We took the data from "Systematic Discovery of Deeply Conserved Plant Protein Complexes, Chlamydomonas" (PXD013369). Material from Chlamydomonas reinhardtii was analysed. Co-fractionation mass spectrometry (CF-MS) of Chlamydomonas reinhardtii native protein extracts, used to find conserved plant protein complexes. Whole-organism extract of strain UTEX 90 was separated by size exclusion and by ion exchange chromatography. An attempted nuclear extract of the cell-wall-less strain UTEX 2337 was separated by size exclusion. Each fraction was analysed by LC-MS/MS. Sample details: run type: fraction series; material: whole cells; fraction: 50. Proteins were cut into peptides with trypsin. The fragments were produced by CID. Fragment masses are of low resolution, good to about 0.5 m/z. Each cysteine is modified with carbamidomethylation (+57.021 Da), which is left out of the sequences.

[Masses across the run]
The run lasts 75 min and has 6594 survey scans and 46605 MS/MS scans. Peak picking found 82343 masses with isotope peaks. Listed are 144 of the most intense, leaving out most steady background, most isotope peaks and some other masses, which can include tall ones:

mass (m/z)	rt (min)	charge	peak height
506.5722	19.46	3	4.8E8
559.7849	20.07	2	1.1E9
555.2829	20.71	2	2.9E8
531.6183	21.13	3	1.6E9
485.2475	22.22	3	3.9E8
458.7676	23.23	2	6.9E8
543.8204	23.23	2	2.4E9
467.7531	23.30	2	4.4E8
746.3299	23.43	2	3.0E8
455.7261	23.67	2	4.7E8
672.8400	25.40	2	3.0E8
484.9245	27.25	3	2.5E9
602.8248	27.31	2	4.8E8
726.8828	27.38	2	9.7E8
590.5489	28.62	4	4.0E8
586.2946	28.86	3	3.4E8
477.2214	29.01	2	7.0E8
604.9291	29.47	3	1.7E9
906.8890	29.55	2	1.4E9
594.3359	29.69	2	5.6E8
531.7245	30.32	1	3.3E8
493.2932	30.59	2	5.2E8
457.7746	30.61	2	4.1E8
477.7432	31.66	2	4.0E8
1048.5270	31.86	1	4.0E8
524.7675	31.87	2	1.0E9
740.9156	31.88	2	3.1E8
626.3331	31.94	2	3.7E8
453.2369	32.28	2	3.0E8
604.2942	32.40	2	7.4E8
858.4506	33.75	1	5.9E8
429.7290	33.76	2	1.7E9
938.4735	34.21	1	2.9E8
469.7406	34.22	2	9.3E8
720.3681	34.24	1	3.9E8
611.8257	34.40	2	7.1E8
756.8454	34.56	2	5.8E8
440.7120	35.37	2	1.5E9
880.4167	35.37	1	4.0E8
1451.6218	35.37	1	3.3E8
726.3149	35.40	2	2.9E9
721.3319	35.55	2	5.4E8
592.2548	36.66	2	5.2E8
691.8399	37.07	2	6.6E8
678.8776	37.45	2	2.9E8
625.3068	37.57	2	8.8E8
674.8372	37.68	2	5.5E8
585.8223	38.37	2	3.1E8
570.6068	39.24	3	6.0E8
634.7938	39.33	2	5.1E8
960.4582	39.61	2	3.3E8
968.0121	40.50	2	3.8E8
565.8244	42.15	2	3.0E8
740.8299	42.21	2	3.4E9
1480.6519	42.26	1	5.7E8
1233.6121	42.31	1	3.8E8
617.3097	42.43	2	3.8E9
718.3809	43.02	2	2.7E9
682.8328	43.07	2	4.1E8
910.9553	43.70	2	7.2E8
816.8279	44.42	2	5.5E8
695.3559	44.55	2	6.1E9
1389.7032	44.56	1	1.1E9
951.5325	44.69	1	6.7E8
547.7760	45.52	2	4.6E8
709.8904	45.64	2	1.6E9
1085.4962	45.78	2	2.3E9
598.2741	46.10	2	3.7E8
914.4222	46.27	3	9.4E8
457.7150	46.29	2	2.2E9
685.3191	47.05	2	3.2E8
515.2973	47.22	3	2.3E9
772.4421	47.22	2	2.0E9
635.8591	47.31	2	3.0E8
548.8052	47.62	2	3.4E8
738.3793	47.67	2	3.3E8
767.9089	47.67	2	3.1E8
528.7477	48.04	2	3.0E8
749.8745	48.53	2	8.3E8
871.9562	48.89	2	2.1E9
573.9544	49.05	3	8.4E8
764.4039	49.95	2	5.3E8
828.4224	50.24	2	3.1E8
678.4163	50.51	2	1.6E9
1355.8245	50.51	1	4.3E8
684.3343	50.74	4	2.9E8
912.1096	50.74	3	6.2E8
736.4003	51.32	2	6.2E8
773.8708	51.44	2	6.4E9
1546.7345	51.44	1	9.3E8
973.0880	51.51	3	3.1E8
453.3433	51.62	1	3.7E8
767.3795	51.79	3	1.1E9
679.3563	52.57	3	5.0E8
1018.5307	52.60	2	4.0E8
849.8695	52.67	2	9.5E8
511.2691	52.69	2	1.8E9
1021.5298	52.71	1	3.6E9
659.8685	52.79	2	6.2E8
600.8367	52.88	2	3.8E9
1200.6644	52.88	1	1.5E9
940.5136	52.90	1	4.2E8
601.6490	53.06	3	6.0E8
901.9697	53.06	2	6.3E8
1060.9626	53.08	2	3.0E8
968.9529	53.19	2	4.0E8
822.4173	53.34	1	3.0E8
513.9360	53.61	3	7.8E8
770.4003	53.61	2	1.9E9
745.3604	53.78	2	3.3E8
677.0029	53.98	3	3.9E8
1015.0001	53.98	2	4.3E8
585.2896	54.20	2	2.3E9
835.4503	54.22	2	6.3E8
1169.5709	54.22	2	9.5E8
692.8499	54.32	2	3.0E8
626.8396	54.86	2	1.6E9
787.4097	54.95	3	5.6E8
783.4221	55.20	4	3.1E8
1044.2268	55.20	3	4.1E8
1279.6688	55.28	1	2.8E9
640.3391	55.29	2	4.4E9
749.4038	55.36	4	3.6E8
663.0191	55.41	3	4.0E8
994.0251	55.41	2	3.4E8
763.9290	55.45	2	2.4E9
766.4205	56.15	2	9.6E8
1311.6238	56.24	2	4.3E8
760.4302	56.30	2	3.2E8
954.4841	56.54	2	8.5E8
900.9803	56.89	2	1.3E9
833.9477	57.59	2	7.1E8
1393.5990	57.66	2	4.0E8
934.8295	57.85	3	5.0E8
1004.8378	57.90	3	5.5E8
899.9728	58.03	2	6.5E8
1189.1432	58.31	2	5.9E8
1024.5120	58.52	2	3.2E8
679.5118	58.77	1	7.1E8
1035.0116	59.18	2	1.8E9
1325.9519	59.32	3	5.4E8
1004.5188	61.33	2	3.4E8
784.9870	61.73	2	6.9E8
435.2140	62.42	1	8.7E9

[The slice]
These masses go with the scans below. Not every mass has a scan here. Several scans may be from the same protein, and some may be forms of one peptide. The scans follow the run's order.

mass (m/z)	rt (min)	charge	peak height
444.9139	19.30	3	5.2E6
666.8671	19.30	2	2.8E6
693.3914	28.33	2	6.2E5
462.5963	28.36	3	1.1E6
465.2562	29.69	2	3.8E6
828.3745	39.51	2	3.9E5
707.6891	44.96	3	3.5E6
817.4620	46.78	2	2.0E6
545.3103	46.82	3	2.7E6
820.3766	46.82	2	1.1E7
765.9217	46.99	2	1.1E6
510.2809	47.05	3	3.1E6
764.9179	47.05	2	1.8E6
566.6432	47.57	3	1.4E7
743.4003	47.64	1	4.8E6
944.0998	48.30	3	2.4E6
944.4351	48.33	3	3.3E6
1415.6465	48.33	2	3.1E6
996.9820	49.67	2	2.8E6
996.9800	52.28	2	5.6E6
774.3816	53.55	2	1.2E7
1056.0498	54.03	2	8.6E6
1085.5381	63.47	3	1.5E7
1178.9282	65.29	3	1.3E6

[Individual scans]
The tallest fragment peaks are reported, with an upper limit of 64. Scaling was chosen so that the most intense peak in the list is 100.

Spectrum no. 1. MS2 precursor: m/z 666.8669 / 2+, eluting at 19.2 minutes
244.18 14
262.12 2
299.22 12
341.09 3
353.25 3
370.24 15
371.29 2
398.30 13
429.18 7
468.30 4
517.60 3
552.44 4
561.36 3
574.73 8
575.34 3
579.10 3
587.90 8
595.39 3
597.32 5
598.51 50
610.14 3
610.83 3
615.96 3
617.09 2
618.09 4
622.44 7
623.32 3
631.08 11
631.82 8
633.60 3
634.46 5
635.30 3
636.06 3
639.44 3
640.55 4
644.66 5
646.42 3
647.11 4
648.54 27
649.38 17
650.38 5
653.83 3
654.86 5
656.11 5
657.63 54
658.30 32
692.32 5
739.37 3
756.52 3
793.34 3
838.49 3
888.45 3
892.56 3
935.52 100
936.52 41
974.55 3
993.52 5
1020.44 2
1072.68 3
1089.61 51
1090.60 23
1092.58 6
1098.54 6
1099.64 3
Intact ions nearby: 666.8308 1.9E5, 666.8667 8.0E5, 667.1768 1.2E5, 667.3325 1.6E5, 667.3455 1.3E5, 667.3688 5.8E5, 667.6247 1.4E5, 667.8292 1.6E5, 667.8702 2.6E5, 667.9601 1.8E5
Candidate sequences:
#1 LANVPVAATHDPK (confidence 0.99)
Annotated peaks:
244.18 14 y(2)+
262.12 2 ?
299.22 12 b(3)+
341.09 3 ?
353.25 3 ?
370.24 15 a(4)+ or y(7)++
371.29 2 ?
398.30 13 b(4)+
429.18 7 ?
468.30 4 y(9)++
517.60 3 ?
552.44 4 ?
561.36 3 ?
574.73 8 ?
575.34 3 ?
579.10 3 ?
587.90 8 ?
595.39 3 ?
597.32 5 y(5)+
598.51 50 ?
610.14 3 ?
610.83 3 ?
615.96 3 ?
617.09 2 ?
618.09 4 ?
622.44 7 ?
623.32 3 ?
631.08 11 ?
631.82 8 ?
633.60 3 ?
634.46 5 ?
635.30 3 ?
636.06 3 ?
639.44 3 ?
640.55 4 ?
644.66 5 ?
646.42 3 ?
647.11 4 ?
648.54 27 b(7)-NH3+
649.38 17 ?
650.38 5 ?
653.83 3 ?
654.86 5 ?
656.11 5 ?
657.63 54 precursor-H2O++
658.30 32 ?
692.32 5 ?
739.37 3 y(7)+
756.52 3 ?
793.34 3 ?
838.49 3 y(8)+
888.45 3 ?
892.56 3 ?
935.52 100 y(9)+
936.52 41 y(9)+ M+1
974.55 3 b(10)+
993.52 5 ?
1020.44 2 ?
1072.68 3 ?
1089.61 51 b(11)+
1090.60 23 b(11)+ M+1
1092.58 6 ?
1098.54 6 ?
1099.64 3 ?

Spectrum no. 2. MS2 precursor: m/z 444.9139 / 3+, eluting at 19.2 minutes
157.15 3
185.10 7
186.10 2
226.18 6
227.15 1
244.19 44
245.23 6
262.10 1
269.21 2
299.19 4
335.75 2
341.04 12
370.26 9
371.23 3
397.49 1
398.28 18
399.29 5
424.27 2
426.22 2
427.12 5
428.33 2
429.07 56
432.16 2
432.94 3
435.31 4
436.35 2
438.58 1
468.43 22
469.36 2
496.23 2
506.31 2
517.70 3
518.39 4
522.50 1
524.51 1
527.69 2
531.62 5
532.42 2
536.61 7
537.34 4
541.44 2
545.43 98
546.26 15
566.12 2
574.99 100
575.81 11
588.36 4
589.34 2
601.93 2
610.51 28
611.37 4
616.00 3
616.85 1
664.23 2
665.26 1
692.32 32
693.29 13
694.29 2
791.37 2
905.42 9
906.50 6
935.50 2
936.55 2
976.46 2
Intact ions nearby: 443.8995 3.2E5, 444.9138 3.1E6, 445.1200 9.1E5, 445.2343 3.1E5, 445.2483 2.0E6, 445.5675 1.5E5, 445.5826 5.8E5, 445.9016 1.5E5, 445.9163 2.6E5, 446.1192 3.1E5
The same neutral mass as scan 1, at another charge and at about the same time. Recurring here: that scan's b(3)+, b(4)+, y(2)+ and y(9)++.
Candidate sequences:
#1 LANVPVAATHDPK (confidence 0.99)
Annotated peaks:
157.15 3 a(2)+
185.10 7 b(2)+
186.10 2 ?
226.18 6 y(2)-H2O+
227.15 1 ?
244.19 44 y(2)+
245.23 6 ?
262.10 1 ?
269.21 2 ?
299.19 4 b(3)+
335.75 2 ?
341.04 12 y(3)-H2O+
370.26 9 y(7)++ or a(4)+
371.23 3 ?
397.49 1 ?
398.28 18 b(4)+
399.29 5 b(4)+ M+1
424.27 2 ?
426.22 2 ?
427.12 5 ?
428.33 2 ?
429.07 56 ?
432.16 2 ?
432.94 3 ?
435.31 4 ?
436.35 2 ?
438.58 1 ?
468.43 22 y(9)++
469.36 2 ?
496.23 2 ?
506.31 2 ?
517.70 3 y(10)++
518.39 4 ?
522.50 1 ?
524.51 1 ?
527.69 2 ?
531.62 5 ?
532.42 2 ?
536.61 7 ?
537.34 4 ?
541.44 2 ?
545.43 98 b(11)++
546.26 15 ?
566.12 2 ?
574.99 100 y(11)++
575.81 11 ?
588.36 4 ?
589.34 2 ?
601.93 2 ?
610.51 28 y(12)++
611.37 4 ?
616.00 3 ?
616.85 1 ?
664.23 2 ?
665.26 1 ?
692.32 32 ?
693.29 13 ?
694.29 2 ?
791.37 2 ?
905.42 9 ?
906.50 6 ?
935.50 2 ?
936.55 2 ?
976.46 2 ?

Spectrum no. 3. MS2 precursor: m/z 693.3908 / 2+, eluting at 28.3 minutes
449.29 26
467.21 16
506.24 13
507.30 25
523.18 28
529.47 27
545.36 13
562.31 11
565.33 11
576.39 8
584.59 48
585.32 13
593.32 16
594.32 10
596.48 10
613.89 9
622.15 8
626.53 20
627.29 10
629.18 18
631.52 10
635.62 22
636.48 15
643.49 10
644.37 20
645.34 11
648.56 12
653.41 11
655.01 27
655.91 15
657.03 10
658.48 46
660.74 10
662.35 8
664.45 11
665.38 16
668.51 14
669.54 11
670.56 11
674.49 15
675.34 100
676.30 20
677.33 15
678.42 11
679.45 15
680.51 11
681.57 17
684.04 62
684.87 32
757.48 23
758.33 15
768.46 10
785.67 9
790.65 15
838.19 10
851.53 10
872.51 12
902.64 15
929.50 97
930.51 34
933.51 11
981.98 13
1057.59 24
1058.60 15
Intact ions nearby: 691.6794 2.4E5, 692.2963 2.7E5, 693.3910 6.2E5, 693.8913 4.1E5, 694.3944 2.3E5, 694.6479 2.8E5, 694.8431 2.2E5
Candidate sequences:
#1 SLQKGDVIQLER (confidence 0.99)
Annotated peaks:
449.29 26 ?
467.21 16 ?
506.24 13 ?
507.30 25 ?
523.18 28 ?
529.47 27 y(9)++
545.36 13 y(4)+
562.31 11 ?
565.33 11 ?
576.39 8 ?
584.59 48 ?
585.32 13 ?
593.32 16 ?
594.32 10 ?
596.48 10 ?
613.89 9 ?
622.15 8 ?
626.53 20 ?
627.29 10 ?
629.18 18 ?
631.52 10 ?
635.62 22 ?
636.48 15 ?
643.49 10 ?
644.37 20 ?
645.34 11 ?
648.56 12 ?
653.41 11 ?
655.01 27 ?
655.91 15 ?
657.03 10 ?
658.48 46 y(5)+
660.74 10 ?
662.35 8 ?
664.45 11 ?
665.38 16 ?
668.51 14 ?
669.54 11 ?
670.56 11 ?
674.49 15 ?
675.34 100 ?
676.30 20 ?
677.33 15 ?
678.42 11 ?
679.45 15 ?
680.51 11 ?
681.57 17 ?
684.04 62 precursor-H2O++
684.87 32 ?
757.48 23 y(6)+
758.33 15 ?
768.46 10 ?
785.67 9 ?
790.65 15 ?
838.19 10 ?
851.53 10 ?
872.51 12 y(7)+
902.64 15 ?
929.50 97 y(8)+
930.51 34 y(8)+ M+1
933.51 11 ?
981.98 13 ?
1057.59 24 y(9)+
1058.60 15 y(9)+ M+1

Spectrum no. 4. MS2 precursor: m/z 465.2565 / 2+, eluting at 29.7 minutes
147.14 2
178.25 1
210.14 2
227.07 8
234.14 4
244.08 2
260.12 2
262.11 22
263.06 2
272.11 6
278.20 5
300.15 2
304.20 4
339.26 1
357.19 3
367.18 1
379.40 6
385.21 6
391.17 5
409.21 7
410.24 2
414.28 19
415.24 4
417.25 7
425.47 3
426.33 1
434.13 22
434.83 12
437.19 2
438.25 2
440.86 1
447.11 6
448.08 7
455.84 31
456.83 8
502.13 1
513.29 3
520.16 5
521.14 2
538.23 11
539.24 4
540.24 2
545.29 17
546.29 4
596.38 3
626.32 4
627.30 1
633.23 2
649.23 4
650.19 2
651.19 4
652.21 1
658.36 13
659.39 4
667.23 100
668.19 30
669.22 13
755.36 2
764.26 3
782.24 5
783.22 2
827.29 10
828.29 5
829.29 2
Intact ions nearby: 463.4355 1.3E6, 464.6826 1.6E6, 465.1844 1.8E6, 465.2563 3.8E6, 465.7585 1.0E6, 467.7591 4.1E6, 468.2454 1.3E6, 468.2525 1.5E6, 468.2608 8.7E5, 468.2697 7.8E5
Candidate sequences:
#1 GDVIQLER (confidence 0.99)
Annotated peaks:
147.14 2 ?
178.25 1 ?
210.14 2 ?
227.07 8 ?
234.14 4 ?
244.08 2 ?
260.12 2 ?
262.11 22 ?
263.06 2 ?
272.11 6 b(3)+
278.20 5 ?
300.15 2 ?
304.20 4 y(2)+
339.26 1 ?
357.19 3 a(4)+
367.18 1 ?
379.40 6 ?
385.21 6 b(4)+
391.17 5 ?
409.21 7 ?
410.24 2 ?
414.28 19 ?
415.24 4 ?
417.25 7 y(3)+
425.47 3 ?
426.33 1 ?
434.13 22 ?
434.83 12 ?
437.19 2 ?
438.25 2 ?
440.86 1 ?
447.11 6 ?
448.08 7 ?
455.84 31 precursor-H2O++
456.83 8 ?
502.13 1 ?
513.29 3 b(5)+
520.16 5 ?
521.14 2 ?
538.23 11 ?
539.24 4 ?
540.24 2 ?
545.29 17 y(4)+
546.29 4 y(4)+ M+1
596.38 3 ?
626.32 4 b(6)+
627.30 1 b(6)+ M+1
633.23 2 ?
649.23 4 ?
650.19 2 ?
651.19 4 ?
652.21 1 ?
658.36 13 y(5)+
659.39 4 y(5)+ M+1
667.23 100 ?
668.19 30 ?
669.22 13 ?
755.36 2 b(7)+
764.26 3 ?
782.24 5 ?
783.22 2 ?
827.29 10 ?
828.29 5 ?
829.29 2 ?

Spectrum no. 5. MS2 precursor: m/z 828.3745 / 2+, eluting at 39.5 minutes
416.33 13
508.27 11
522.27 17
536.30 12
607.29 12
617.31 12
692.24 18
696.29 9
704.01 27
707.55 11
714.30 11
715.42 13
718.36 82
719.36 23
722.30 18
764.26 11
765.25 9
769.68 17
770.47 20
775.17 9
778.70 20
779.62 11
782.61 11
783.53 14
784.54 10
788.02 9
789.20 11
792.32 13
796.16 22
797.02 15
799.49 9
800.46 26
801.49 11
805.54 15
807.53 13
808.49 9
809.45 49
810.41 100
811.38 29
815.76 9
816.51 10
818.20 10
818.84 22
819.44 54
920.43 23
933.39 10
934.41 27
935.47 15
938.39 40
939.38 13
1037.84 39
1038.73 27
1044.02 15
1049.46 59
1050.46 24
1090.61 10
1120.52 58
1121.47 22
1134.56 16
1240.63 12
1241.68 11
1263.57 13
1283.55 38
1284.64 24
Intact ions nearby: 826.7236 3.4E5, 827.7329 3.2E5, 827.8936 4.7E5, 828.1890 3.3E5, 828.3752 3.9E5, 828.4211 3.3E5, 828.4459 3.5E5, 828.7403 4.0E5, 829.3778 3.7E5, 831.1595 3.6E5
Candidate sequences:
#1 AGLMYADDTPVEAM[Oxidation]R (confidence 0.99)
Annotated peaks:
416.33 13 ?
508.27 11 a(5)+
522.27 17 y(4)+
536.30 12 b(5)+
607.29 12 b(6)+
617.31 12 ?
692.24 18 ?
696.29 9 ?
704.01 27 ?
707.55 11 ?
714.30 11 ?
715.42 13 ?
718.36 82 y(6)+
719.36 23 y(6)+ M+1
722.30 18 b(7)+
764.26 11 ?
765.25 9 ?
769.68 17 ?
770.47 20 ?
775.17 9 ?
778.70 20 ?
779.62 11 ?
782.61 11 ?
783.53 14 ?
784.54 10 ?
788.02 9 ?
789.20 11 ?
792.32 13 ?
796.16 22 ?
797.02 15 ?
799.49 9 ?
800.46 26 ?
801.49 11 ?
805.54 15 ?
807.53 13 ?
808.49 9 ?
809.45 49 ?
810.41 100 ?
811.38 29 ?
815.76 9 ?
816.51 10 ?
818.20 10 ?
818.84 22 ?
819.44 54 ?
920.43 23 b(9)-H2O+
933.39 10 ?
934.41 27 y(8)+
935.47 15 y(8)+ M+1
938.39 40 b(9)+
939.38 13 b(9)+ M+1
1037.84 39 ?
1038.73 27 ?
1044.02 15 ?
1049.46 59 y(9)+
1050.46 24 y(9)+ M+1
1090.61 10 ?
1120.52 58 y(10)+
1121.47 22 y(10)+ M+1
1134.56 16 b(11)+
1240.63 12 ?
1241.68 11 ?
1263.57 13 b(12)+
1283.55 38 y(11)+
1284.64 24 y(11)+ M+1

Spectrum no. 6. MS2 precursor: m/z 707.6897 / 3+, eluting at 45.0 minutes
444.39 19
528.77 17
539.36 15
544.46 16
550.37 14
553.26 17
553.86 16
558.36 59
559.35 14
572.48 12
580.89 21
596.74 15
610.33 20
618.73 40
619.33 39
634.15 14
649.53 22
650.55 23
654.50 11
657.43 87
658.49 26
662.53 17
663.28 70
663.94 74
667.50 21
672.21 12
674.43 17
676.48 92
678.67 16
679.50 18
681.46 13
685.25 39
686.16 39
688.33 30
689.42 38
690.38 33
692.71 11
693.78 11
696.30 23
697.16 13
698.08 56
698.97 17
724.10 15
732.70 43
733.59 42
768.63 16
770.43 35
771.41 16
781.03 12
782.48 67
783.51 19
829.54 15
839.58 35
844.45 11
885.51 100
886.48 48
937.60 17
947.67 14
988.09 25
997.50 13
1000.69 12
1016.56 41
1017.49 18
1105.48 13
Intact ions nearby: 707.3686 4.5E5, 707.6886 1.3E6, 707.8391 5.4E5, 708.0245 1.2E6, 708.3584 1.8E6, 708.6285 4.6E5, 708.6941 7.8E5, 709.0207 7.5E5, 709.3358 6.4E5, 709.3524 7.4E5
Candidate sequences:
#1 KKVEEDDNFMDLVNPVTK (confidence 0.99)
Annotated peaks:
444.39 19 y(4)+
528.77 17 ?
539.36 15 ?
544.46 16 b(9)-H2O++
550.37 14 ?
553.26 17 b(9)++
553.86 16 ?
558.36 59 y(5)+
559.35 14 y(5)+ M+1
572.48 12 ?
580.89 21 ?
596.74 15 ?
610.33 20 ?
618.73 40 b(10)++
619.33 39 ?
634.15 14 ?
649.53 22 ?
650.55 23 ?
654.50 11 ?
657.43 87 y(6)+
658.49 26 y(6)+ M+1
662.53 17 ?
663.28 70 ?
663.94 74 ?
667.50 21 b(11)-H2O++
672.21 12 ?
674.43 17 ?
676.48 92 b(11)++
678.67 16 ?
679.50 18 ?
681.46 13 ?
685.25 39 ?
686.16 39 ?
688.33 30 ?
689.42 38 ?
690.38 33 ?
692.71 11 ?
693.78 11 ?
696.30 23 ?
697.16 13 ?
698.08 56 ?
698.97 17 ?
724.10 15 ?
732.70 43 b(12)++
733.59 42 ?
768.63 16 ?
770.43 35 y(7)+
771.41 16 y(7)+ M+1
781.03 12 ?
782.48 67 b(13)++
783.51 19 ?
829.54 15 ?
839.58 35 b(14)++
844.45 11 b(7)+
885.51 100 y(8)+
886.48 48 y(8)+ M+1
937.60 17 b(16)++
947.67 14 ?
988.09 25 b(17)++ or y(17)-H2O++
997.50 13 ?
1000.69 12 ?
1016.56 41 y(9)+
1017.49 18 y(9)+ M+1
1105.48 13 b(9)+

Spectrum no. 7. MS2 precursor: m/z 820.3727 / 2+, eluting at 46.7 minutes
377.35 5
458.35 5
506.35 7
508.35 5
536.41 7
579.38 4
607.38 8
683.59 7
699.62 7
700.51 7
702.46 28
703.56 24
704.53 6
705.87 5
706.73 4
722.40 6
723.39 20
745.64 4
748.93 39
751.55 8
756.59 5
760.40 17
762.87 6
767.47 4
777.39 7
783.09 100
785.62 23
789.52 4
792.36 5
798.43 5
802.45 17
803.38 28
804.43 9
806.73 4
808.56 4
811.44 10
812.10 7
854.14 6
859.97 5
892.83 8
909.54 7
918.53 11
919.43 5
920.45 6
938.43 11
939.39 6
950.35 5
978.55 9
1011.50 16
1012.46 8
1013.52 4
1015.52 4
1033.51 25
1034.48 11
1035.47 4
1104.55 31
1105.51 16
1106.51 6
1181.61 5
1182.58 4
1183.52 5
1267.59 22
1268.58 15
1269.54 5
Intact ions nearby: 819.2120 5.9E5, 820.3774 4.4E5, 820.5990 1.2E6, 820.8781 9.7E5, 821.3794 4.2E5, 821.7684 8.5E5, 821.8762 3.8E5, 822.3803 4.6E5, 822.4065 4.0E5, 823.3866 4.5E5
Relative to scan 5, this peptide measures about 16.00 Da lighter. Shared peaks include scan 5's b(5)+, b(6)+, b(7)+ and b(9)+. Moved by the same mass: that scan's y(4)+ to 506.35, y(6)+ to 702.46, y(8)+ to 918.53, y(9)+ to 1033.51, y(10)+ to 1104.55.
Candidate sequences:
#1 AGLMYADDTPVEAMR (confidence 0.99)
Annotated peaks:
377.35 5 y(3)+
458.35 5 ?
506.35 7 y(4)+
508.35 5 a(5)+
536.41 7 b(5)+
579.38 4 a(6)+
607.38 8 b(6)+
683.59 7 ?
699.62 7 ?
700.51 7 ?
702.46 28 y(6)+
703.56 24 ?
704.53 6 ?
705.87 5 ?
706.73 4 ?
722.40 6 b(7)+
723.39 20 ?
745.64 4 ?
748.93 39 ?
751.55 8 ?
756.59 5 ?
760.40 17 ?
762.87 6 ?
767.47 4 ?
777.39 7 ?
783.09 100 ?
785.62 23 ?
789.52 4 ?
792.36 5 ?
798.43 5 ?
802.45 17 ?
803.38 28 y(7)+
804.43 9 y(7)+ M+1
806.73 4 ?
808.56 4 ?
811.44 10 precursor-H2O++
812.10 7 ?
854.14 6 ?
859.97 5 ?
892.83 8 ?
909.54 7 ?
918.53 11 y(8)+
919.43 5 y(8)+ M+1
920.45 6 b(9)-H2O+
938.43 11 b(9)+
939.39 6 b(9)+ M+1
950.35 5 ?
978.55 9 ?
1011.50 16 ?
1012.46 8 ?
1013.52 4 ?
1015.52 4 y(9)-H2O+
1033.51 25 y(9)+
1034.48 11 y(9)+ M+1
1035.47 4 b(10)+
1104.55 31 y(10)+
1105.51 16 y(10)+ M+1
1106.51 6 ?
1181.61 5 ?
1182.58 4 ?
1183.52 5 ?
1267.59 22 y(11)+
1268.58 15 y(11)+ M+1
1269.54 5 ?

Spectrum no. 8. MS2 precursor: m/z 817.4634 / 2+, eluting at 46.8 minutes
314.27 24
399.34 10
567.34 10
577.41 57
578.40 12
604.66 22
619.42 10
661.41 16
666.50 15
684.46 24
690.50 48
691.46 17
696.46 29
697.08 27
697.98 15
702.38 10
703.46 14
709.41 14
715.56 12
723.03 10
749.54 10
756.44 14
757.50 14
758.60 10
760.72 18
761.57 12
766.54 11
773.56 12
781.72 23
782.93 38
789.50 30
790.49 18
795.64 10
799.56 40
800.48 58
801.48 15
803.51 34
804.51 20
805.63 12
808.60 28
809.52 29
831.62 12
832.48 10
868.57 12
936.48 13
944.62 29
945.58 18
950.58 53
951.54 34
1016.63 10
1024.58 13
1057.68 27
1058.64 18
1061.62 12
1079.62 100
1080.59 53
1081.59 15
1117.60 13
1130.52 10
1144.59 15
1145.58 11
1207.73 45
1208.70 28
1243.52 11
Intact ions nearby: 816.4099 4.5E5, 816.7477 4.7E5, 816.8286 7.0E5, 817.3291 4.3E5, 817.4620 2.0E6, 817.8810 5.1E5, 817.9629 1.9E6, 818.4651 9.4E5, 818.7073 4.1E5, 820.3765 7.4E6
Candidate sequences:
#1 IEALKEFILSQGASK (confidence 0.99)
Annotated peaks:
314.27 24 b(3)+
399.34 10 a(4)+
567.34 10 ?
577.41 57 y(6)+
578.40 12 y(6)+ M+1
604.66 22 ?
619.42 10 ?
661.41 16 ?
666.50 15 b(6)-H2O+
684.46 24 b(6)+
690.50 48 y(7)+
691.46 17 y(7)+ M+1
696.46 29 y(13)++
697.08 27 ?
697.98 15 ?
702.38 10 ?
703.46 14 ?
709.41 14 ?
715.56 12 ?
723.03 10 ?
749.54 10 ?
756.44 14 ?
757.50 14 ?
758.60 10 ?
760.72 18 ?
761.57 12 ?
766.54 11 ?
773.56 12 ?
781.72 23 ?
782.93 38 ?
789.50 30 ?
790.49 18 ?
795.64 10 ?
799.56 40 ?
800.48 58 ?
801.48 15 ?
803.51 34 y(8)+
804.51 20 y(8)+ M+1
805.63 12 ?
808.60 28 precursor-H2O++
809.52 29 ?
831.62 12 b(7)+
832.48 10 ?
868.57 12 ?
936.48 13 ?
944.62 29 b(8)+
945.58 18 b(8)+ M+1
950.58 53 y(9)+
951.54 34 y(9)+ M+1
1016.63 10 ?
1024.58 13 ?
1057.68 27 b(9)+
1058.64 18 b(9)+ M+1
1061.62 12 y(10)-H2O+
1079.62 100 y(10)+
1080.59 53 y(10)+ M+1
1081.59 15 ?
1117.60 13 ?
1130.52 10 ?
1144.59 15 b(10)+
1145.58 11 b(10)+ M+1
1207.73 45 y(11)+
1208.70 28 y(11)+ M+1
1243.52 11 ?

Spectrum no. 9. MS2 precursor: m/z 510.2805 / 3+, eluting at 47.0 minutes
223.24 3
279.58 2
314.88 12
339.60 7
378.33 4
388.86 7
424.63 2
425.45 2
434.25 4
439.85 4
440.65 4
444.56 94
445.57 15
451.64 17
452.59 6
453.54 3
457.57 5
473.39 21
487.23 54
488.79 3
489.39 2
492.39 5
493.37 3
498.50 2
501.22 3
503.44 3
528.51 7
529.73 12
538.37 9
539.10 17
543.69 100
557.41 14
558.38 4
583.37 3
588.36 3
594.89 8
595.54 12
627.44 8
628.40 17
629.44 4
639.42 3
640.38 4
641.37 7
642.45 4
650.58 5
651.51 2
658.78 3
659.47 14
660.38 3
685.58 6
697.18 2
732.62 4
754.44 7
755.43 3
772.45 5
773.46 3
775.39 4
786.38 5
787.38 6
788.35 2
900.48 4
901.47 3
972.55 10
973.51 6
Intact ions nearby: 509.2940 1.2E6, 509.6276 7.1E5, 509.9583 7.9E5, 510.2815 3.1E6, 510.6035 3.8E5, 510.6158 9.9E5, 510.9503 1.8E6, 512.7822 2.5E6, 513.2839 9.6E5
Candidate sequences:
#1 GAGKPMVLFAIPDGR (confidence 0.90)
Annotated peaks:
223.24 3 ?
279.58 2 ?
314.88 12 y(6)++
339.60 7 ?
378.33 4 ?
388.86 7 ?
424.63 2 ?
425.45 2 ?
434.25 4 ?
439.85 4 ?
440.65 4 ?
444.56 94 y(8)++
445.57 15 ?
451.64 17 b(9)++
452.59 6 ?
453.54 3 ?
457.57 5 ?
473.39 21 ?
487.23 54 b(10)++
488.79 3 ?
489.39 2 ?
492.39 5 ?
493.37 3 ?
498.50 2 ?
501.22 3 ?
503.44 3 ?
528.51 7 ?
529.73 12 ?
538.37 9 ?
539.10 17 ?
543.69 100 b(11)++
557.41 14 y(5)+
558.38 4 y(5)+ M+1
583.37 3 ?
588.36 3 ?
594.89 8 ?
595.54 12 ?
627.44 8 ?
628.40 17 y(6)+
629.44 4 y(6)+ M+1
639.42 3 ?
640.38 4 ?
641.37 7 b(7)+
642.45 4 ?
650.58 5 ?
651.51 2 ?
658.78 3 ?
659.47 14 ?
660.38 3 ?
685.58 6 ?
697.18 2 ?
732.62 4 ?
754.44 7 b(8)+
755.43 3 b(8)+ M+1
772.45 5 ?
773.46 3 ?
775.39 4 y(7)+
786.38 5 ?
787.38 6 ?
788.35 2 ?
900.48 4 ?
901.47 3 ?
972.55 10 b(10)+
973.51 6 b(10)+ M+1

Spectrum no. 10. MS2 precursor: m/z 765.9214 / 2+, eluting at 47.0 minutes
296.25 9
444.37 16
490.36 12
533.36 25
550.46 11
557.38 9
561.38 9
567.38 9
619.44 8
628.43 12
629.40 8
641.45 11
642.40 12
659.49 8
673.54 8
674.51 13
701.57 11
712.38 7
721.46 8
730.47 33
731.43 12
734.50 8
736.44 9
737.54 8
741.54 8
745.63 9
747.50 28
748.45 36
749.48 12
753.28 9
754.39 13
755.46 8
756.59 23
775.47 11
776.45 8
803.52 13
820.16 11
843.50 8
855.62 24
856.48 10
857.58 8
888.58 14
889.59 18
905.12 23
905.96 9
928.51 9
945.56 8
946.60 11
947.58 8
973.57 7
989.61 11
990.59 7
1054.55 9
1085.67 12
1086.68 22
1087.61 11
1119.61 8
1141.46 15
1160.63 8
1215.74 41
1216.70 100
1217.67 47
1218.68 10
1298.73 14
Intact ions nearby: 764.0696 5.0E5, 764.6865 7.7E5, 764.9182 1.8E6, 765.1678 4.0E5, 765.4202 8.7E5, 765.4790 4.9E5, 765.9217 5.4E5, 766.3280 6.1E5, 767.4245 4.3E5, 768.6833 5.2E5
Candidate sequences:
#1 GAGKPMVLFAIPDGR as its M+2 isotope (confidence 0.99)
Annotated peaks:
296.25 9 b(4)-H2O+
444.37 16 y(4)+
490.36 12 ?
533.36 25 ?
550.46 11 ?
557.38 9 y(5)+
561.38 9 ?
567.38 9 ?
619.44 8 ?
628.43 12 y(6)+
629.40 8 ?
641.45 11 b(7)+
642.40 12 ?
659.49 8 ?
673.54 8 ?
674.51 13 ?
701.57 11 ?
712.38 7 ?
721.46 8 ?
730.47 33 ?
731.43 12 ?
734.50 8 ?
736.44 9 b(8)-H2O+ or y(14)++
737.54 8 ?
741.54 8 ?
745.63 9 ?
747.50 28 ?
748.45 36 ?
749.48 12 ?
753.28 9 ?
754.39 13 b(8)+
755.46 8 b(8)+ M+1
756.59 23 ?
775.47 11 y(7)+
776.45 8 ?
803.52 13 ?
820.16 11 ?
843.50 8 ?
855.62 24 ?
856.48 10 ?
857.58 8 ?
888.58 14 y(8)+
889.59 18 ?
905.12 23 ?
905.96 9 ?
928.51 9 ?
945.56 8 ?
946.60 11 ?
947.58 8 ?
973.57 7 ?
989.61 11 ?
990.59 7 ?
1054.55 9 ?
1085.67 12 b(11)+
1086.68 22 ?
1087.61 11 ?
1119.61 8 ?
1141.46 15 ?
1160.63 8 ?
1215.74 41 y(11)+
1216.70 100 ?
1217.67 47 ?
1218.68 10 ?
1298.73 14 ?

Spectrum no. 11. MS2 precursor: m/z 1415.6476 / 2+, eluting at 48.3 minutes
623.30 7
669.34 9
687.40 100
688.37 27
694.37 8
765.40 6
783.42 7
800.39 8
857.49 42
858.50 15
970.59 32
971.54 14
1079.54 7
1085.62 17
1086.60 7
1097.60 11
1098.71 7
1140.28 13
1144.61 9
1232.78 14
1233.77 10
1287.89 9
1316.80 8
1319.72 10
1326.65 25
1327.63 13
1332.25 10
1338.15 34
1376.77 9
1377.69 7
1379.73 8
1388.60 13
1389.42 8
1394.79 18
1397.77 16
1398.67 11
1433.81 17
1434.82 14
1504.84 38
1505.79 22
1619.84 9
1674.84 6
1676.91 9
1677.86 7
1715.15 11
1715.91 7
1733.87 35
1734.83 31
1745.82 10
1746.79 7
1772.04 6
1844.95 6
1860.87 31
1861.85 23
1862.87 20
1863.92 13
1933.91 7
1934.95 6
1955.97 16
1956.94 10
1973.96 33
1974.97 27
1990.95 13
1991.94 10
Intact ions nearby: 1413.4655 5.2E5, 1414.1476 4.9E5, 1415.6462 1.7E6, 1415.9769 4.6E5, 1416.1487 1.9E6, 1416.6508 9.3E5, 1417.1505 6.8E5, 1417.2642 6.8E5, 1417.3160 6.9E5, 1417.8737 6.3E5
Candidate sequences:
#1 GGAAGGAAGAAAGGAEGGDAGGSFDIGLPGAEEGK (confidence 0.99)
Annotated peaks:
623.30 7 b(10)-H2O+
669.34 9 y(7)-H2O+
687.40 100 y(7)+
688.37 27 y(7)+ M+1
694.37 8 b(11)-H2O+
765.40 6 b(12)-H2O+
783.42 7 ?
800.39 8 y(8)+
857.49 42 y(9)+
858.50 15 y(9)+ M+1
970.59 32 y(10)+
971.54 14 y(10)+ M+1
1079.54 7 b(16)-H2O+
1085.62 17 y(11)+
1086.60 7 ?
1097.60 11 b(16)+
1098.71 7 b(16)+ M+1
1140.28 13 ?
1144.61 9 ?
1232.78 14 y(12)+
1233.77 10 y(12)+ M+1
1287.89 9 y(31)++
1316.80 8 ?
1319.72 10 y(13)+
1326.65 25 b(19)+
1327.63 13 b(19)+ M+1
1332.25 10 ?
1338.15 34 ?
1376.77 9 y(14)+
1377.69 7 y(14)+ M+1
1379.73 8 b(20)-H2O+
1388.60 13 ?
1389.42 8 ?
1394.79 18 ?
1397.77 16 b(20)+
1398.67 11 b(20)+ M+1
1433.81 17 y(15)+
1434.82 14 y(15)+ M+1
1504.84 38 y(16)+
1505.79 22 y(16)+ M+1
1619.84 9 y(17)+
1674.84 6 ?
1676.91 9 y(18)+
1677.86 7 y(18)+ M+1
1715.15 11 ?
1715.91 7 ?
1733.87 35 y(19)+
1734.83 31 y(19)+ M+1
1745.82 10 b(24)+
1746.79 7 b(24)+ M+1
1772.04 6 ?
1844.95 6 y(20)-H2O+
1860.87 31 b(25)+
1861.85 23 b(25)+ M+1
1862.87 20 y(20)+
1863.92 13 y(20)+ M+1
1933.91 7 y(21)+
1934.95 6 y(21)+ M+1
1955.97 16 b(26)-H2O+
1956.94 10 b(26)-H2O+ M+1
1973.96 33 b(26)+
1974.97 27 b(26)+ M+1
1990.95 13 y(22)+
1991.94 10 y(22)+ M+1

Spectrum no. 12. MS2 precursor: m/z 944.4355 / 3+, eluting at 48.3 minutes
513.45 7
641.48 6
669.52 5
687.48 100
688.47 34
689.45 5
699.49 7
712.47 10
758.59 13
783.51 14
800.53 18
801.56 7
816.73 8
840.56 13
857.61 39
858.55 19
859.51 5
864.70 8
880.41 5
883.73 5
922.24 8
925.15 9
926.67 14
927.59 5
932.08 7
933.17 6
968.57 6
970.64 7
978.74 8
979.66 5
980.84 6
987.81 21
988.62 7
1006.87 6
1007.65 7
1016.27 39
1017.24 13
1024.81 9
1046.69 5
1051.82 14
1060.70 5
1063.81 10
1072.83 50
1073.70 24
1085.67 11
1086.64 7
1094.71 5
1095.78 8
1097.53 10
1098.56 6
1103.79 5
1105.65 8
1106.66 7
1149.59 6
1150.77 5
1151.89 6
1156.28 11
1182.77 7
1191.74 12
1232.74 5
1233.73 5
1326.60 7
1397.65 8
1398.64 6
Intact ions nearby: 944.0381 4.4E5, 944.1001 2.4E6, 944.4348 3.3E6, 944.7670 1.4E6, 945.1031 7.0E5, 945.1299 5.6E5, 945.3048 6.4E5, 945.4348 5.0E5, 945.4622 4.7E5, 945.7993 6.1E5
Candidate sequences:
#1 GGAAGGAAGAAAGGAEGGDAGGSFDIGLPGAEEGK as its M+1 isotope (confidence 0.90)
Annotated peaks:
513.45 7 b(8)+
641.48 6 b(10)+
669.52 5 y(7)-H2O+
687.48 100 y(7)+
688.47 34 y(7)+ M+1
689.45 5 ?
699.49 7 b(20)++
712.47 10 b(11)+
758.59 13 ?
783.51 14 b(12)+
800.53 18 y(8)+
801.56 7 ?
816.73 8 ?
840.56 13 b(13)+
857.61 39 y(9)+
858.55 19 y(9)+ M+1
859.51 5 ?
864.70 8 b(24)-H2O++
880.41 5 ?
883.73 5 ?
922.24 8 b(25)-H2O++
925.15 9 ?
926.67 14 ?
927.59 5 ?
932.08 7 y(20)++
933.17 6 ?
968.57 6 b(15)+
970.64 7 y(10)+
978.74 8 b(26)-H2O++
979.66 5 ?
980.84 6 ?
987.81 21 b(26)++
988.62 7 ?
1006.87 6 ?
1007.65 7 ?
1016.27 39 b(27)++
1017.24 13 ?
1024.81 9 y(23)++
1046.69 5 ?
1051.82 14 ?
1060.70 5 ?
1063.81 10 b(28)-H2O++
1072.83 50 b(28)++
1073.70 24 ?
1085.67 11 y(11)+
1086.64 7 ?
1094.71 5 ?
1095.78 8 y(25)++
1097.53 10 b(16)+
1098.56 6 b(16)+ M+1
1103.79 5 ?
1105.65 8 ?
1106.66 7 ?
1149.59 6 ?
1150.77 5 ?
1151.89 6 ?
1156.28 11 ?
1182.77 7 ?
1191.74 12 ?
1232.74 5 y(12)+
1233.73 5 y(12)+ M+1
1326.60 7 b(19)+
1397.65 8 b(20)+
1398.64 6 b(20)+ M+1

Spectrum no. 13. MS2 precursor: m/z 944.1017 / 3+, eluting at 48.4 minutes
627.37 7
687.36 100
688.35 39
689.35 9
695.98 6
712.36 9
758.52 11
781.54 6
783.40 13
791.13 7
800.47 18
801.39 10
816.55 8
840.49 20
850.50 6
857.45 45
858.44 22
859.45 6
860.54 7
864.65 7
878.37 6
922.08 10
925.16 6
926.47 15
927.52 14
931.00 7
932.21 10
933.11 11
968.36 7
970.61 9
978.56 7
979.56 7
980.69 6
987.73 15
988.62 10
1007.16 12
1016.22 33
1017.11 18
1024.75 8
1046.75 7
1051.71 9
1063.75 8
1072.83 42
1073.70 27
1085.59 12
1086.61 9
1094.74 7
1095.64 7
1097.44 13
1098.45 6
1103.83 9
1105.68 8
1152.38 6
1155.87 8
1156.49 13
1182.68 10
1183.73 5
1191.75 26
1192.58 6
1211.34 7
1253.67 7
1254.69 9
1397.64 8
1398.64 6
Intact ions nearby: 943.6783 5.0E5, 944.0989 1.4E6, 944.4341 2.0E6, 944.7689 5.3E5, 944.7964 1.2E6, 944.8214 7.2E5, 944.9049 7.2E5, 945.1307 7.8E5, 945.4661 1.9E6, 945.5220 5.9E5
The same neutral mass as scan 11, in a different charge state and at about the same time. The peaks in common include that scan's b(16)+, b(20)+, y(7)+, y(8)+, y(9)+, y(10)+ and y(11)+.
Candidate sequences:
#1 GGAAGGAAGAAAGGAEGGDAGGSFDIGLPGAEEGK (confidence 0.90)
Annotated peaks:
627.37 7 ?
687.36 100 y(7)+
688.35 39 y(7)+ M+1
689.35 9 ?
695.98 6 ?
712.36 9 b(11)+
758.52 11 ?
781.54 6 ?
783.40 13 b(12)+
791.13 7 ?
800.47 18 y(8)+
801.39 10 y(8)+ M+1
816.55 8 ?
840.49 20 b(13)+
850.50 6 ?
857.45 45 y(9)+
858.44 22 y(9)+ M+1
859.45 6 ?
860.54 7 ?
864.65 7 ?
878.37 6 ?
922.08 10 b(25)-H2O++
925.16 6 ?
926.47 15 ?
927.52 14 ?
931.00 7 b(25)++
932.21 10 y(20)++
933.11 11 ?
968.36 7 b(15)+
970.61 9 y(10)+
978.56 7 b(26)-H2O++
979.56 7 ?
980.69 6 ?
987.73 15 ?
988.62 10 ?
1007.16 12 b(27)-H2O++
1016.22 33 b(27)++
1017.11 18 ?
1024.75 8 y(23)++
1046.75 7 ?
1051.71 9 ?
1063.75 8 ?
1072.83 42 b(28)++
1073.70 27 ?
1085.59 12 y(11)+
1086.61 9 y(11)+ M+1
1094.74 7 ?
1095.64 7 y(25)++
1097.44 13 b(16)+
1098.45 6 b(16)+ M+1
1103.83 9 ?
1105.68 8 ?
1152.38 6 ?
1155.87 8 ?
1156.49 13 ?
1182.68 10 ?
1183.73 5 ?
1191.75 26 ?
1192.58 6 ?
1211.34 7 ?
1253.67 7 ?
1254.69 9 ?
1397.64 8 b(20)+
1398.64 6 b(20)+ M+1

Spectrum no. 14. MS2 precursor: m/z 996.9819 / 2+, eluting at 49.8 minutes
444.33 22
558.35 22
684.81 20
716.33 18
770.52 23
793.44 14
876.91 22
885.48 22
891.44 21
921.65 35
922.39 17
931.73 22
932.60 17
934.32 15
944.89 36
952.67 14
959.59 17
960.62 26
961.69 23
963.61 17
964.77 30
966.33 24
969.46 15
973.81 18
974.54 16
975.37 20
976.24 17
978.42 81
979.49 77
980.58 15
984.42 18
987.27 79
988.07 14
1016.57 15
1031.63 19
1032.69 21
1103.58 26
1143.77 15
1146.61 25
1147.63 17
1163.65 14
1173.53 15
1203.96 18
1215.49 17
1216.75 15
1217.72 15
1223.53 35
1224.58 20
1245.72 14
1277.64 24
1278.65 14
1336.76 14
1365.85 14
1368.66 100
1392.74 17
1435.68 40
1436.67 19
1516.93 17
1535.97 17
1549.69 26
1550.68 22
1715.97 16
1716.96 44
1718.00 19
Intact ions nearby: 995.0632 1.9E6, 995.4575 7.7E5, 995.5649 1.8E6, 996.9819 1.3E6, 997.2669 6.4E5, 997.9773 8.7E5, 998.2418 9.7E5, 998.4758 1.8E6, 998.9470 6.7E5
Compared with scan 6, this peptide measures about 128.10 Da lighter. The peaks in common include that scan's y(4)+, y(5)+, y(7)+, y(8)+ and y(9)+. Moved by the same mass: that scan's b(7)+ to 716.33 (b(6)+ here).
Candidate sequences:
#1 KVEEDDNFMDLVNPVTK (confidence 0.99)
Annotated peaks:
444.33 22 y(4)+
558.35 22 y(5)+
684.81 20 ?
716.33 18 b(6)+
770.52 23 y(7)+
793.44 14 ?
876.91 22 ?
885.48 22 y(8)+
891.44 21 ?
921.65 35 ?
922.39 17 ?
931.73 22 ?
932.60 17 ?
934.32 15 ?
944.89 36 ?
952.67 14 ?
959.59 17 ?
960.62 26 ?
961.69 23 ?
963.61 17 ?
964.77 30 ?
966.33 24 ?
969.46 15 ?
973.81 18 ?
974.54 16 ?
975.37 20 ?
976.24 17 ?
978.42 81 ?
979.49 77 ?
980.58 15 ?
984.42 18 ?
987.27 79 ?
988.07 14 ?
1016.57 15 y(9)+
1031.63 19 ?
1032.69 21 ?
1103.58 26 ?
1143.77 15 ?
1146.61 25 y(10)-NH3+
1147.63 17 y(10)-NH3+ M+1
1163.65 14 y(10)+
1173.53 15 ?
1203.96 18 ?
1215.49 17 ?
1216.75 15 ?
1217.72 15 ?
1223.53 35 b(10)+
1224.58 20 b(10)+ M+1
1245.72 14 ?
1277.64 24 y(11)+
1278.65 14 y(11)+ M+1
1336.76 14 ?
1365.85 14 ?
1368.66 100 ?
1392.74 17 y(12)+
1435.68 40 b(12)+
1436.67 19 b(12)+ M+1
1516.93 17 ?
1535.97 17 ?
1549.69 26 b(13)+
1550.68 22 b(13)+ M+1
1715.97 16 ?
1716.96 44 ?
1718.00 19 ?

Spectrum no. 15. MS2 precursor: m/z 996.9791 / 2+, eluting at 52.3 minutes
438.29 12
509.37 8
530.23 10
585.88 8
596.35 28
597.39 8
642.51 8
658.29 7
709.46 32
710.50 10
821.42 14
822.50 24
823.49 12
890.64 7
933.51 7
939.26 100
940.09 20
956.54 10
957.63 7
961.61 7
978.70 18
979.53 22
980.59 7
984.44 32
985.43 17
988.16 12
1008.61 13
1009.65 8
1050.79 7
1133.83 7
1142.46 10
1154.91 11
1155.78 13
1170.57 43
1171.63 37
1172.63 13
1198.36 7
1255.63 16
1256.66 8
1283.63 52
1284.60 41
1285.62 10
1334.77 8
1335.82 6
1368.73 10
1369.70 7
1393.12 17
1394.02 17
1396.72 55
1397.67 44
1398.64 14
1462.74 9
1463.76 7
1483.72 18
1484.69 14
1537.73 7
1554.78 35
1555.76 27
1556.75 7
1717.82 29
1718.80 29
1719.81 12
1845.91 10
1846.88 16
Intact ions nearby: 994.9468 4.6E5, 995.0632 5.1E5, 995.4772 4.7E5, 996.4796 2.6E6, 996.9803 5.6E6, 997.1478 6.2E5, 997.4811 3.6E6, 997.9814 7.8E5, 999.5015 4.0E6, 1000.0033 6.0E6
Candidate sequences:
#1 DREEQYYWILSAYQK as its M+1 isotope (confidence 0.99)
Annotated peaks:
438.29 12 y(3)+
509.37 8 y(4)+
530.23 10 b(4)+
585.88 8 b(8)++
596.35 28 y(5)+
597.39 8 y(5)+ M+1
642.51 8 b(9)++
658.29 7 b(5)+
709.46 32 y(6)+
710.50 10 y(6)+ M+1
821.42 14 b(6)+
822.50 24 y(7)+
823.49 12 y(7)+ M+1
890.64 7 ?
933.51 7 ?
939.26 100 y(14)++
940.09 20 ?
956.54 10 ?
957.63 7 ?
961.61 7 ?
978.70 18 ?
979.53 22 ?
980.59 7 ?
984.44 32 b(7)+
985.43 17 b(7)+ M+1
988.16 12 ?
1008.61 13 y(8)+
1009.65 8 y(8)+ M+1
1050.79 7 ?
1133.83 7 ?
1142.46 10 ?
1154.91 11 ?
1155.78 13 ?
1170.57 43 b(8)+
1171.63 37 y(9)+
1172.63 13 y(9)+ M+1
1198.36 7 ?
1255.63 16 a(9)+
1256.66 8 ?
1283.63 52 b(9)+
1284.60 41 b(9)+ M+1
1285.62 10 ?
1334.77 8 y(10)+
1335.82 6 y(10)+ M+1
1368.73 10 a(10)+
1369.70 7 ?
1393.12 17 ?
1394.02 17 ?
1396.72 55 b(10)+
1397.67 44 b(10)+ M+1
1398.64 14 ?
1462.74 9 y(11)+
1463.76 7 y(11)+ M+1
1483.72 18 b(11)+
1484.69 14 b(11)+ M+1
1537.73 7 b(12)-NH3+
1554.78 35 b(12)+
1555.76 27 b(12)+ M+1
1556.75 7 ?
1717.82 29 b(13)+
1718.80 29 b(13)+ M+1
1719.81 12 ?
1845.91 10 b(14)+
1846.88 16 ?

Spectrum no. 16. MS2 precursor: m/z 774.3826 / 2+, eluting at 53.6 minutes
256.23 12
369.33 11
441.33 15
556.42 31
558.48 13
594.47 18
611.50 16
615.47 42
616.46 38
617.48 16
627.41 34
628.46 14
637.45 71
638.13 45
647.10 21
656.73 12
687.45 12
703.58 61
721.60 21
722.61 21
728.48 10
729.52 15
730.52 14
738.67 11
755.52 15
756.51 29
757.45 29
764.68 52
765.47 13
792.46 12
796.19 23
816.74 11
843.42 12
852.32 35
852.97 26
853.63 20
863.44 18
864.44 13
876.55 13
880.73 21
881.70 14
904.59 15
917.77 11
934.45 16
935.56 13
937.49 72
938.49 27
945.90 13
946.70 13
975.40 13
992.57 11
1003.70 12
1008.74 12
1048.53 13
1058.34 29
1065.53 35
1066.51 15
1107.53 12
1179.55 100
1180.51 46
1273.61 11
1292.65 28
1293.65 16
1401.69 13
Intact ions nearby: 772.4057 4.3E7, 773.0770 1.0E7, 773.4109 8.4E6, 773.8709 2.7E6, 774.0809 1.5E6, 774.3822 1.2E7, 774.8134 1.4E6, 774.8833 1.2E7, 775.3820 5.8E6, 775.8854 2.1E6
Candidate sequences:
#1 AALLNQYFADMYK (confidence 0.99)
Annotated peaks:
256.23 12 b(3)+
369.33 11 b(4)+
441.33 15 y(3)+
556.42 31 y(4)+
558.48 13 ?
594.47 18 b(6)-NH3+
611.50 16 b(6)+
615.47 42 ?
616.46 38 ?
617.48 16 ?
627.41 34 y(5)+
628.46 14 y(5)+ M+1
637.45 71 ?
638.13 45 ?
647.10 21 y(10)++
656.73 12 ?
687.45 12 ?
703.58 61 y(11)++
721.60 21 ?
722.61 21 ?
728.48 10 ?
729.52 15 ?
730.52 14 ?
738.67 11 ?
755.52 15 ?
756.51 29 b(7)-H2O+
757.45 29 ?
764.68 52 ?
765.47 13 ?
792.46 12 ?
796.19 23 ?
816.74 11 ?
843.42 12 ?
852.32 35 ?
852.97 26 ?
853.63 20 ?
863.44 18 ?
864.44 13 ?
876.55 13 ?
880.73 21 ?
881.70 14 ?
904.59 15 b(8)-NH3+
917.77 11 ?
934.45 16 ?
935.56 13 ?
937.49 72 y(7)+
938.49 27 y(7)+ M+1
945.90 13 ?
946.70 13 ?
975.40 13 ?
992.57 11 b(9)+
1003.70 12 ?
1008.74 12 ?
1048.53 13 y(8)-NH3+
1058.34 29 ?
1065.53 35 y(8)+
1066.51 15 y(8)+ M+1
1107.53 12 b(10)+
1179.55 100 y(9)+
1180.51 46 y(9)+ M+1
1273.61 11 ?
1292.65 28 y(10)+
1293.65 16 y(10)+ M+1
1401.69 13 b(12)+

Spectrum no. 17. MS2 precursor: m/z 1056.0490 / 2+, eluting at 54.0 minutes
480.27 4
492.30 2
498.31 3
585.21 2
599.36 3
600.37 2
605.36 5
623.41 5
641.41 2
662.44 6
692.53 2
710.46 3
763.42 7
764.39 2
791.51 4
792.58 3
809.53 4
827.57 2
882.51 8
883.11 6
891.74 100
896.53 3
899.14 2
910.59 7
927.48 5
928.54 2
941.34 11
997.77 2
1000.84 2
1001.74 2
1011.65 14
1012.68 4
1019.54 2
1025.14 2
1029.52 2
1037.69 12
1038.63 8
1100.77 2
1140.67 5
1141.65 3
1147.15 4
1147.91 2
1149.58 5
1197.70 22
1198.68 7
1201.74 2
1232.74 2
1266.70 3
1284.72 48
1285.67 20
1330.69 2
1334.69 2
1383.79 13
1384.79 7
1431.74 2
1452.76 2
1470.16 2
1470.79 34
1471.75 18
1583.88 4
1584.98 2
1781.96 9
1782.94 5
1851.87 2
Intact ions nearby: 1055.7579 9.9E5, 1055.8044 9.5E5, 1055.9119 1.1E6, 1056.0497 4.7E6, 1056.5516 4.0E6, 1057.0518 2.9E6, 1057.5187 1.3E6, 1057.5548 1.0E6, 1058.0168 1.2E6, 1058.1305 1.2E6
Candidate sequences:
#1 ETVPTLSVSGETFTGTMILK (confidence 0.99)
Annotated peaks:
480.27 4 ?
492.30 2 ?
498.31 3 ?
585.21 2 ?
599.36 3 y(11)++
600.37 2 ?
605.36 5 y(5)+
623.41 5 b(6)-H2O+
641.41 2 b(6)+
662.44 6 y(6)+
692.53 2 ?
710.46 3 b(7)-H2O+
763.42 7 y(7)+
764.39 2 y(7)+ M+1
791.51 4 ?
792.58 3 ?
809.53 4 b(8)-H2O+
827.57 2 b(8)+
882.51 8 y(17)-H2O++
883.11 6 ?
891.74 100 y(17)++
896.53 3 b(9)-H2O+
899.14 2 ?
910.59 7 y(8)+
927.48 5 ?
928.54 2 ?
941.34 11 y(18)++
997.77 2 ?
1000.84 2 ?
1001.74 2 ?
1011.65 14 y(9)+
1012.68 4 y(9)+ M+1
1019.54 2 ?
1025.14 2 ?
1029.52 2 ?
1037.69 12 ?
1038.63 8 ?
1100.77 2 ?
1140.67 5 y(10)+
1141.65 3 y(10)+ M+1
1147.15 4 ?
1147.91 2 ?
1149.58 5 ?
1197.70 22 y(11)+
1198.68 7 y(11)+ M+1
1201.74 2 b(12)+
1232.74 2 ?
1266.70 3 y(12)-H2O+
1284.72 48 y(12)+
1285.67 20 y(12)+ M+1
1330.69 2 b(13)-H2O+
1334.69 2 ?
1383.79 13 y(13)+
1384.79 7 y(13)+ M+1
1431.74 2 b(14)-H2O+
1452.76 2 y(14)-H2O+
1470.16 2 ?
1470.79 34 y(14)+
1471.75 18 y(14)+ M+1
1583.88 4 y(15)+
1584.98 2 y(15)+ M+1
1781.96 9 y(17)+
1782.94 5 y(17)+ M+1
1851.87 2 b(18)+

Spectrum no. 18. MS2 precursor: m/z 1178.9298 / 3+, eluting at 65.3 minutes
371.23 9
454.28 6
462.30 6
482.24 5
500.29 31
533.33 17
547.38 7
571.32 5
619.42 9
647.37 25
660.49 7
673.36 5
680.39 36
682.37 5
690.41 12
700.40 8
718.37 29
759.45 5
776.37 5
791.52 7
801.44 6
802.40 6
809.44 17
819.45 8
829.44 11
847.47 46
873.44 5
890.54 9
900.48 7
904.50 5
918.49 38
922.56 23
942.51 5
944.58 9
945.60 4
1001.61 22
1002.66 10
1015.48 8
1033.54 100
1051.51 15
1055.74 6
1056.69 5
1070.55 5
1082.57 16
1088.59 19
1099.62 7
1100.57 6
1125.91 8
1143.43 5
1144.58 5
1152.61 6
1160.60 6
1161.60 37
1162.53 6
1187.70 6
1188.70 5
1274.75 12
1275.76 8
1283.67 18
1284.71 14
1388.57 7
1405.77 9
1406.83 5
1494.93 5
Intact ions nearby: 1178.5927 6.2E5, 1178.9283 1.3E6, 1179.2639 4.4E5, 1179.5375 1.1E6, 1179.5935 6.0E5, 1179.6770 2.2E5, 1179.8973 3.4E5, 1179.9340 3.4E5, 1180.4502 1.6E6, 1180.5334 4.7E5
Candidate sequences:
#1 TLWLEQADAAAISEGEEVTLMSWGNAVITAVTR as its M+2 isotope (confidence 0.90)
Annotated peaks:
371.23 9 ?
454.28 6 ?
462.30 6 ?
482.24 5 ?
500.29 31 ?
533.33 17 ?
547.38 7 y(5)+
571.32 5 ?
619.42 9 ?
647.37 25 ?
660.49 7 y(6)+
673.36 5 ?
680.39 36 ?
682.37 5 ?
690.41 12 ?
700.40 8 ?
718.37 29 ?
759.45 5 y(7)+
776.37 5 ?
791.52 7 ?
801.44 6 ?
802.40 6 ?
809.44 17 ?
819.45 8 ?
829.44 11 ?
847.47 46 ?
873.44 5 ?
890.54 9 ?
900.48 7 ?
904.50 5 ?
918.49 38 ?
922.56 23 ?
942.51 5 ?
944.58 9 y(9)+
945.60 4 y(9)+ M+1
1001.61 22 y(10)+
1002.66 10 y(10)+ M+1
1015.48 8 ?
1033.54 100 ?
1051.51 15 ?
1055.74 6 b(20)-H2O++
1056.69 5 ?
1070.55 5 ?
1082.57 16 ?
1088.59 19 ?
1099.62 7 b(10)+
1100.57 6 b(10)+ M+1
1125.91 8 ?
1143.43 5 ?
1144.58 5 ?
1152.61 6 b(11)-H2O+
1160.60 6 ?
1161.60 37 ?
1162.53 6 ?
1187.70 6 y(11)+
1188.70 5 y(11)+ M+1
1274.75 12 y(12)+
1275.76 8 y(12)+ M+1
1283.67 18 b(12)+
1284.71 14 b(12)+ M+1
1388.57 7 ?
1405.77 9 y(13)+
1406.83 5 y(13)+ M+1
1494.93 5 ?

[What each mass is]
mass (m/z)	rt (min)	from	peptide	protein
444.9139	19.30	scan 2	LANVPVAATHDPK	glutamate--tRNA ligase (A8JF35)
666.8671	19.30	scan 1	LANVPVAATHDPK	glutamate--tRNA ligase (A8JF35)
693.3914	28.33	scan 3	SLQKGDVIQLER	glutamate--tRNA ligase (A8JF35)
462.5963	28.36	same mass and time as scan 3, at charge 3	SLQKGDVIQLER	glutamate--tRNA ligase (A8JF35)
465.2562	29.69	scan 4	GDVIQLER	glutamate--tRNA ligase (A8JF35)
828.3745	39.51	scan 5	AGLMYADDTPVEAM[Oxidation]R	glutamate--tRNA ligase (A8JF35)
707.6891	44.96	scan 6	KKVEEDDNFMDLVNPVTK	glutamate--tRNA ligase (A8JF35)
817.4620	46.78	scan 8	IEALKEFILSQGASK	glutamate--tRNA ligase (A8JF35)
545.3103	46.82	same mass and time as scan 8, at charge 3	IEALKEFILSQGASK	glutamate--tRNA ligase (A8JF35)
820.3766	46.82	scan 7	AGLMYADDTPVEAMR	glutamate--tRNA ligase (A8JF35)
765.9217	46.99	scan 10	GAGKPMVLFAIPDGR as its M+2 isotope	glutamate--tRNA ligase (A8JF35)
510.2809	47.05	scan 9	GAGKPMVLFAIPDGR	glutamate--tRNA ligase (A8JF35)
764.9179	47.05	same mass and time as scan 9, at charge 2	GAGKPMVLFAIPDGR	glutamate--tRNA ligase (A8JF35)
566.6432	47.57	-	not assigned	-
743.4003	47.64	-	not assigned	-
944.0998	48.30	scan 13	GGAAGGAAGAAAGGAEGGDAGGSFDIGLPGAEEGK	glutamate--tRNA ligase (A8JF35)
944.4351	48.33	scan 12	GGAAGGAAGAAAGGAEGGDAGGSFDIGLPGAEEGK as its M+1 isotope	glutamate--tRNA ligase (A8JF35)
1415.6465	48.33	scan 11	GGAAGGAAGAAAGGAEGGDAGGSFDIGLPGAEEGK	glutamate--tRNA ligase (A8JF35)
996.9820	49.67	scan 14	KVEEDDNFMDLVNPVTK	glutamate--tRNA ligase (A8JF35)
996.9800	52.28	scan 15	DREEQYYWILSAYQK as its M+1 isotope	glutamate--tRNA ligase (A8JF35)
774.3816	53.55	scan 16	AALLNQYFADMYK	glutamate--tRNA ligase (A8JF35)
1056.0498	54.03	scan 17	ETVPTLSVSGETFTGTMILK	glutamate--tRNA ligase (A8JF35)
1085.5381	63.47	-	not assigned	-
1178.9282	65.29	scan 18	TLWLEQADAAAISEGEEVTLMSWGNAVITAVTR as its M+2 isotope	glutamate--tRNA ligase (A8JF35)

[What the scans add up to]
- Scans 1, 2, 3, 4, 5, 6, 7, 8, 9, 10, 11, 12, 13, 14, 15, 16, 17 and 18: 13 peptides of glutamate--tRNA ligase (CHLRE_11g467547v5, A8JF35). These scans cover residues 22-34, 38-57, 199-233, 253-265, 322-336, 437-451, 510-524, 593-625, 678-695, 708-719 and 733-747 of its 763 residues.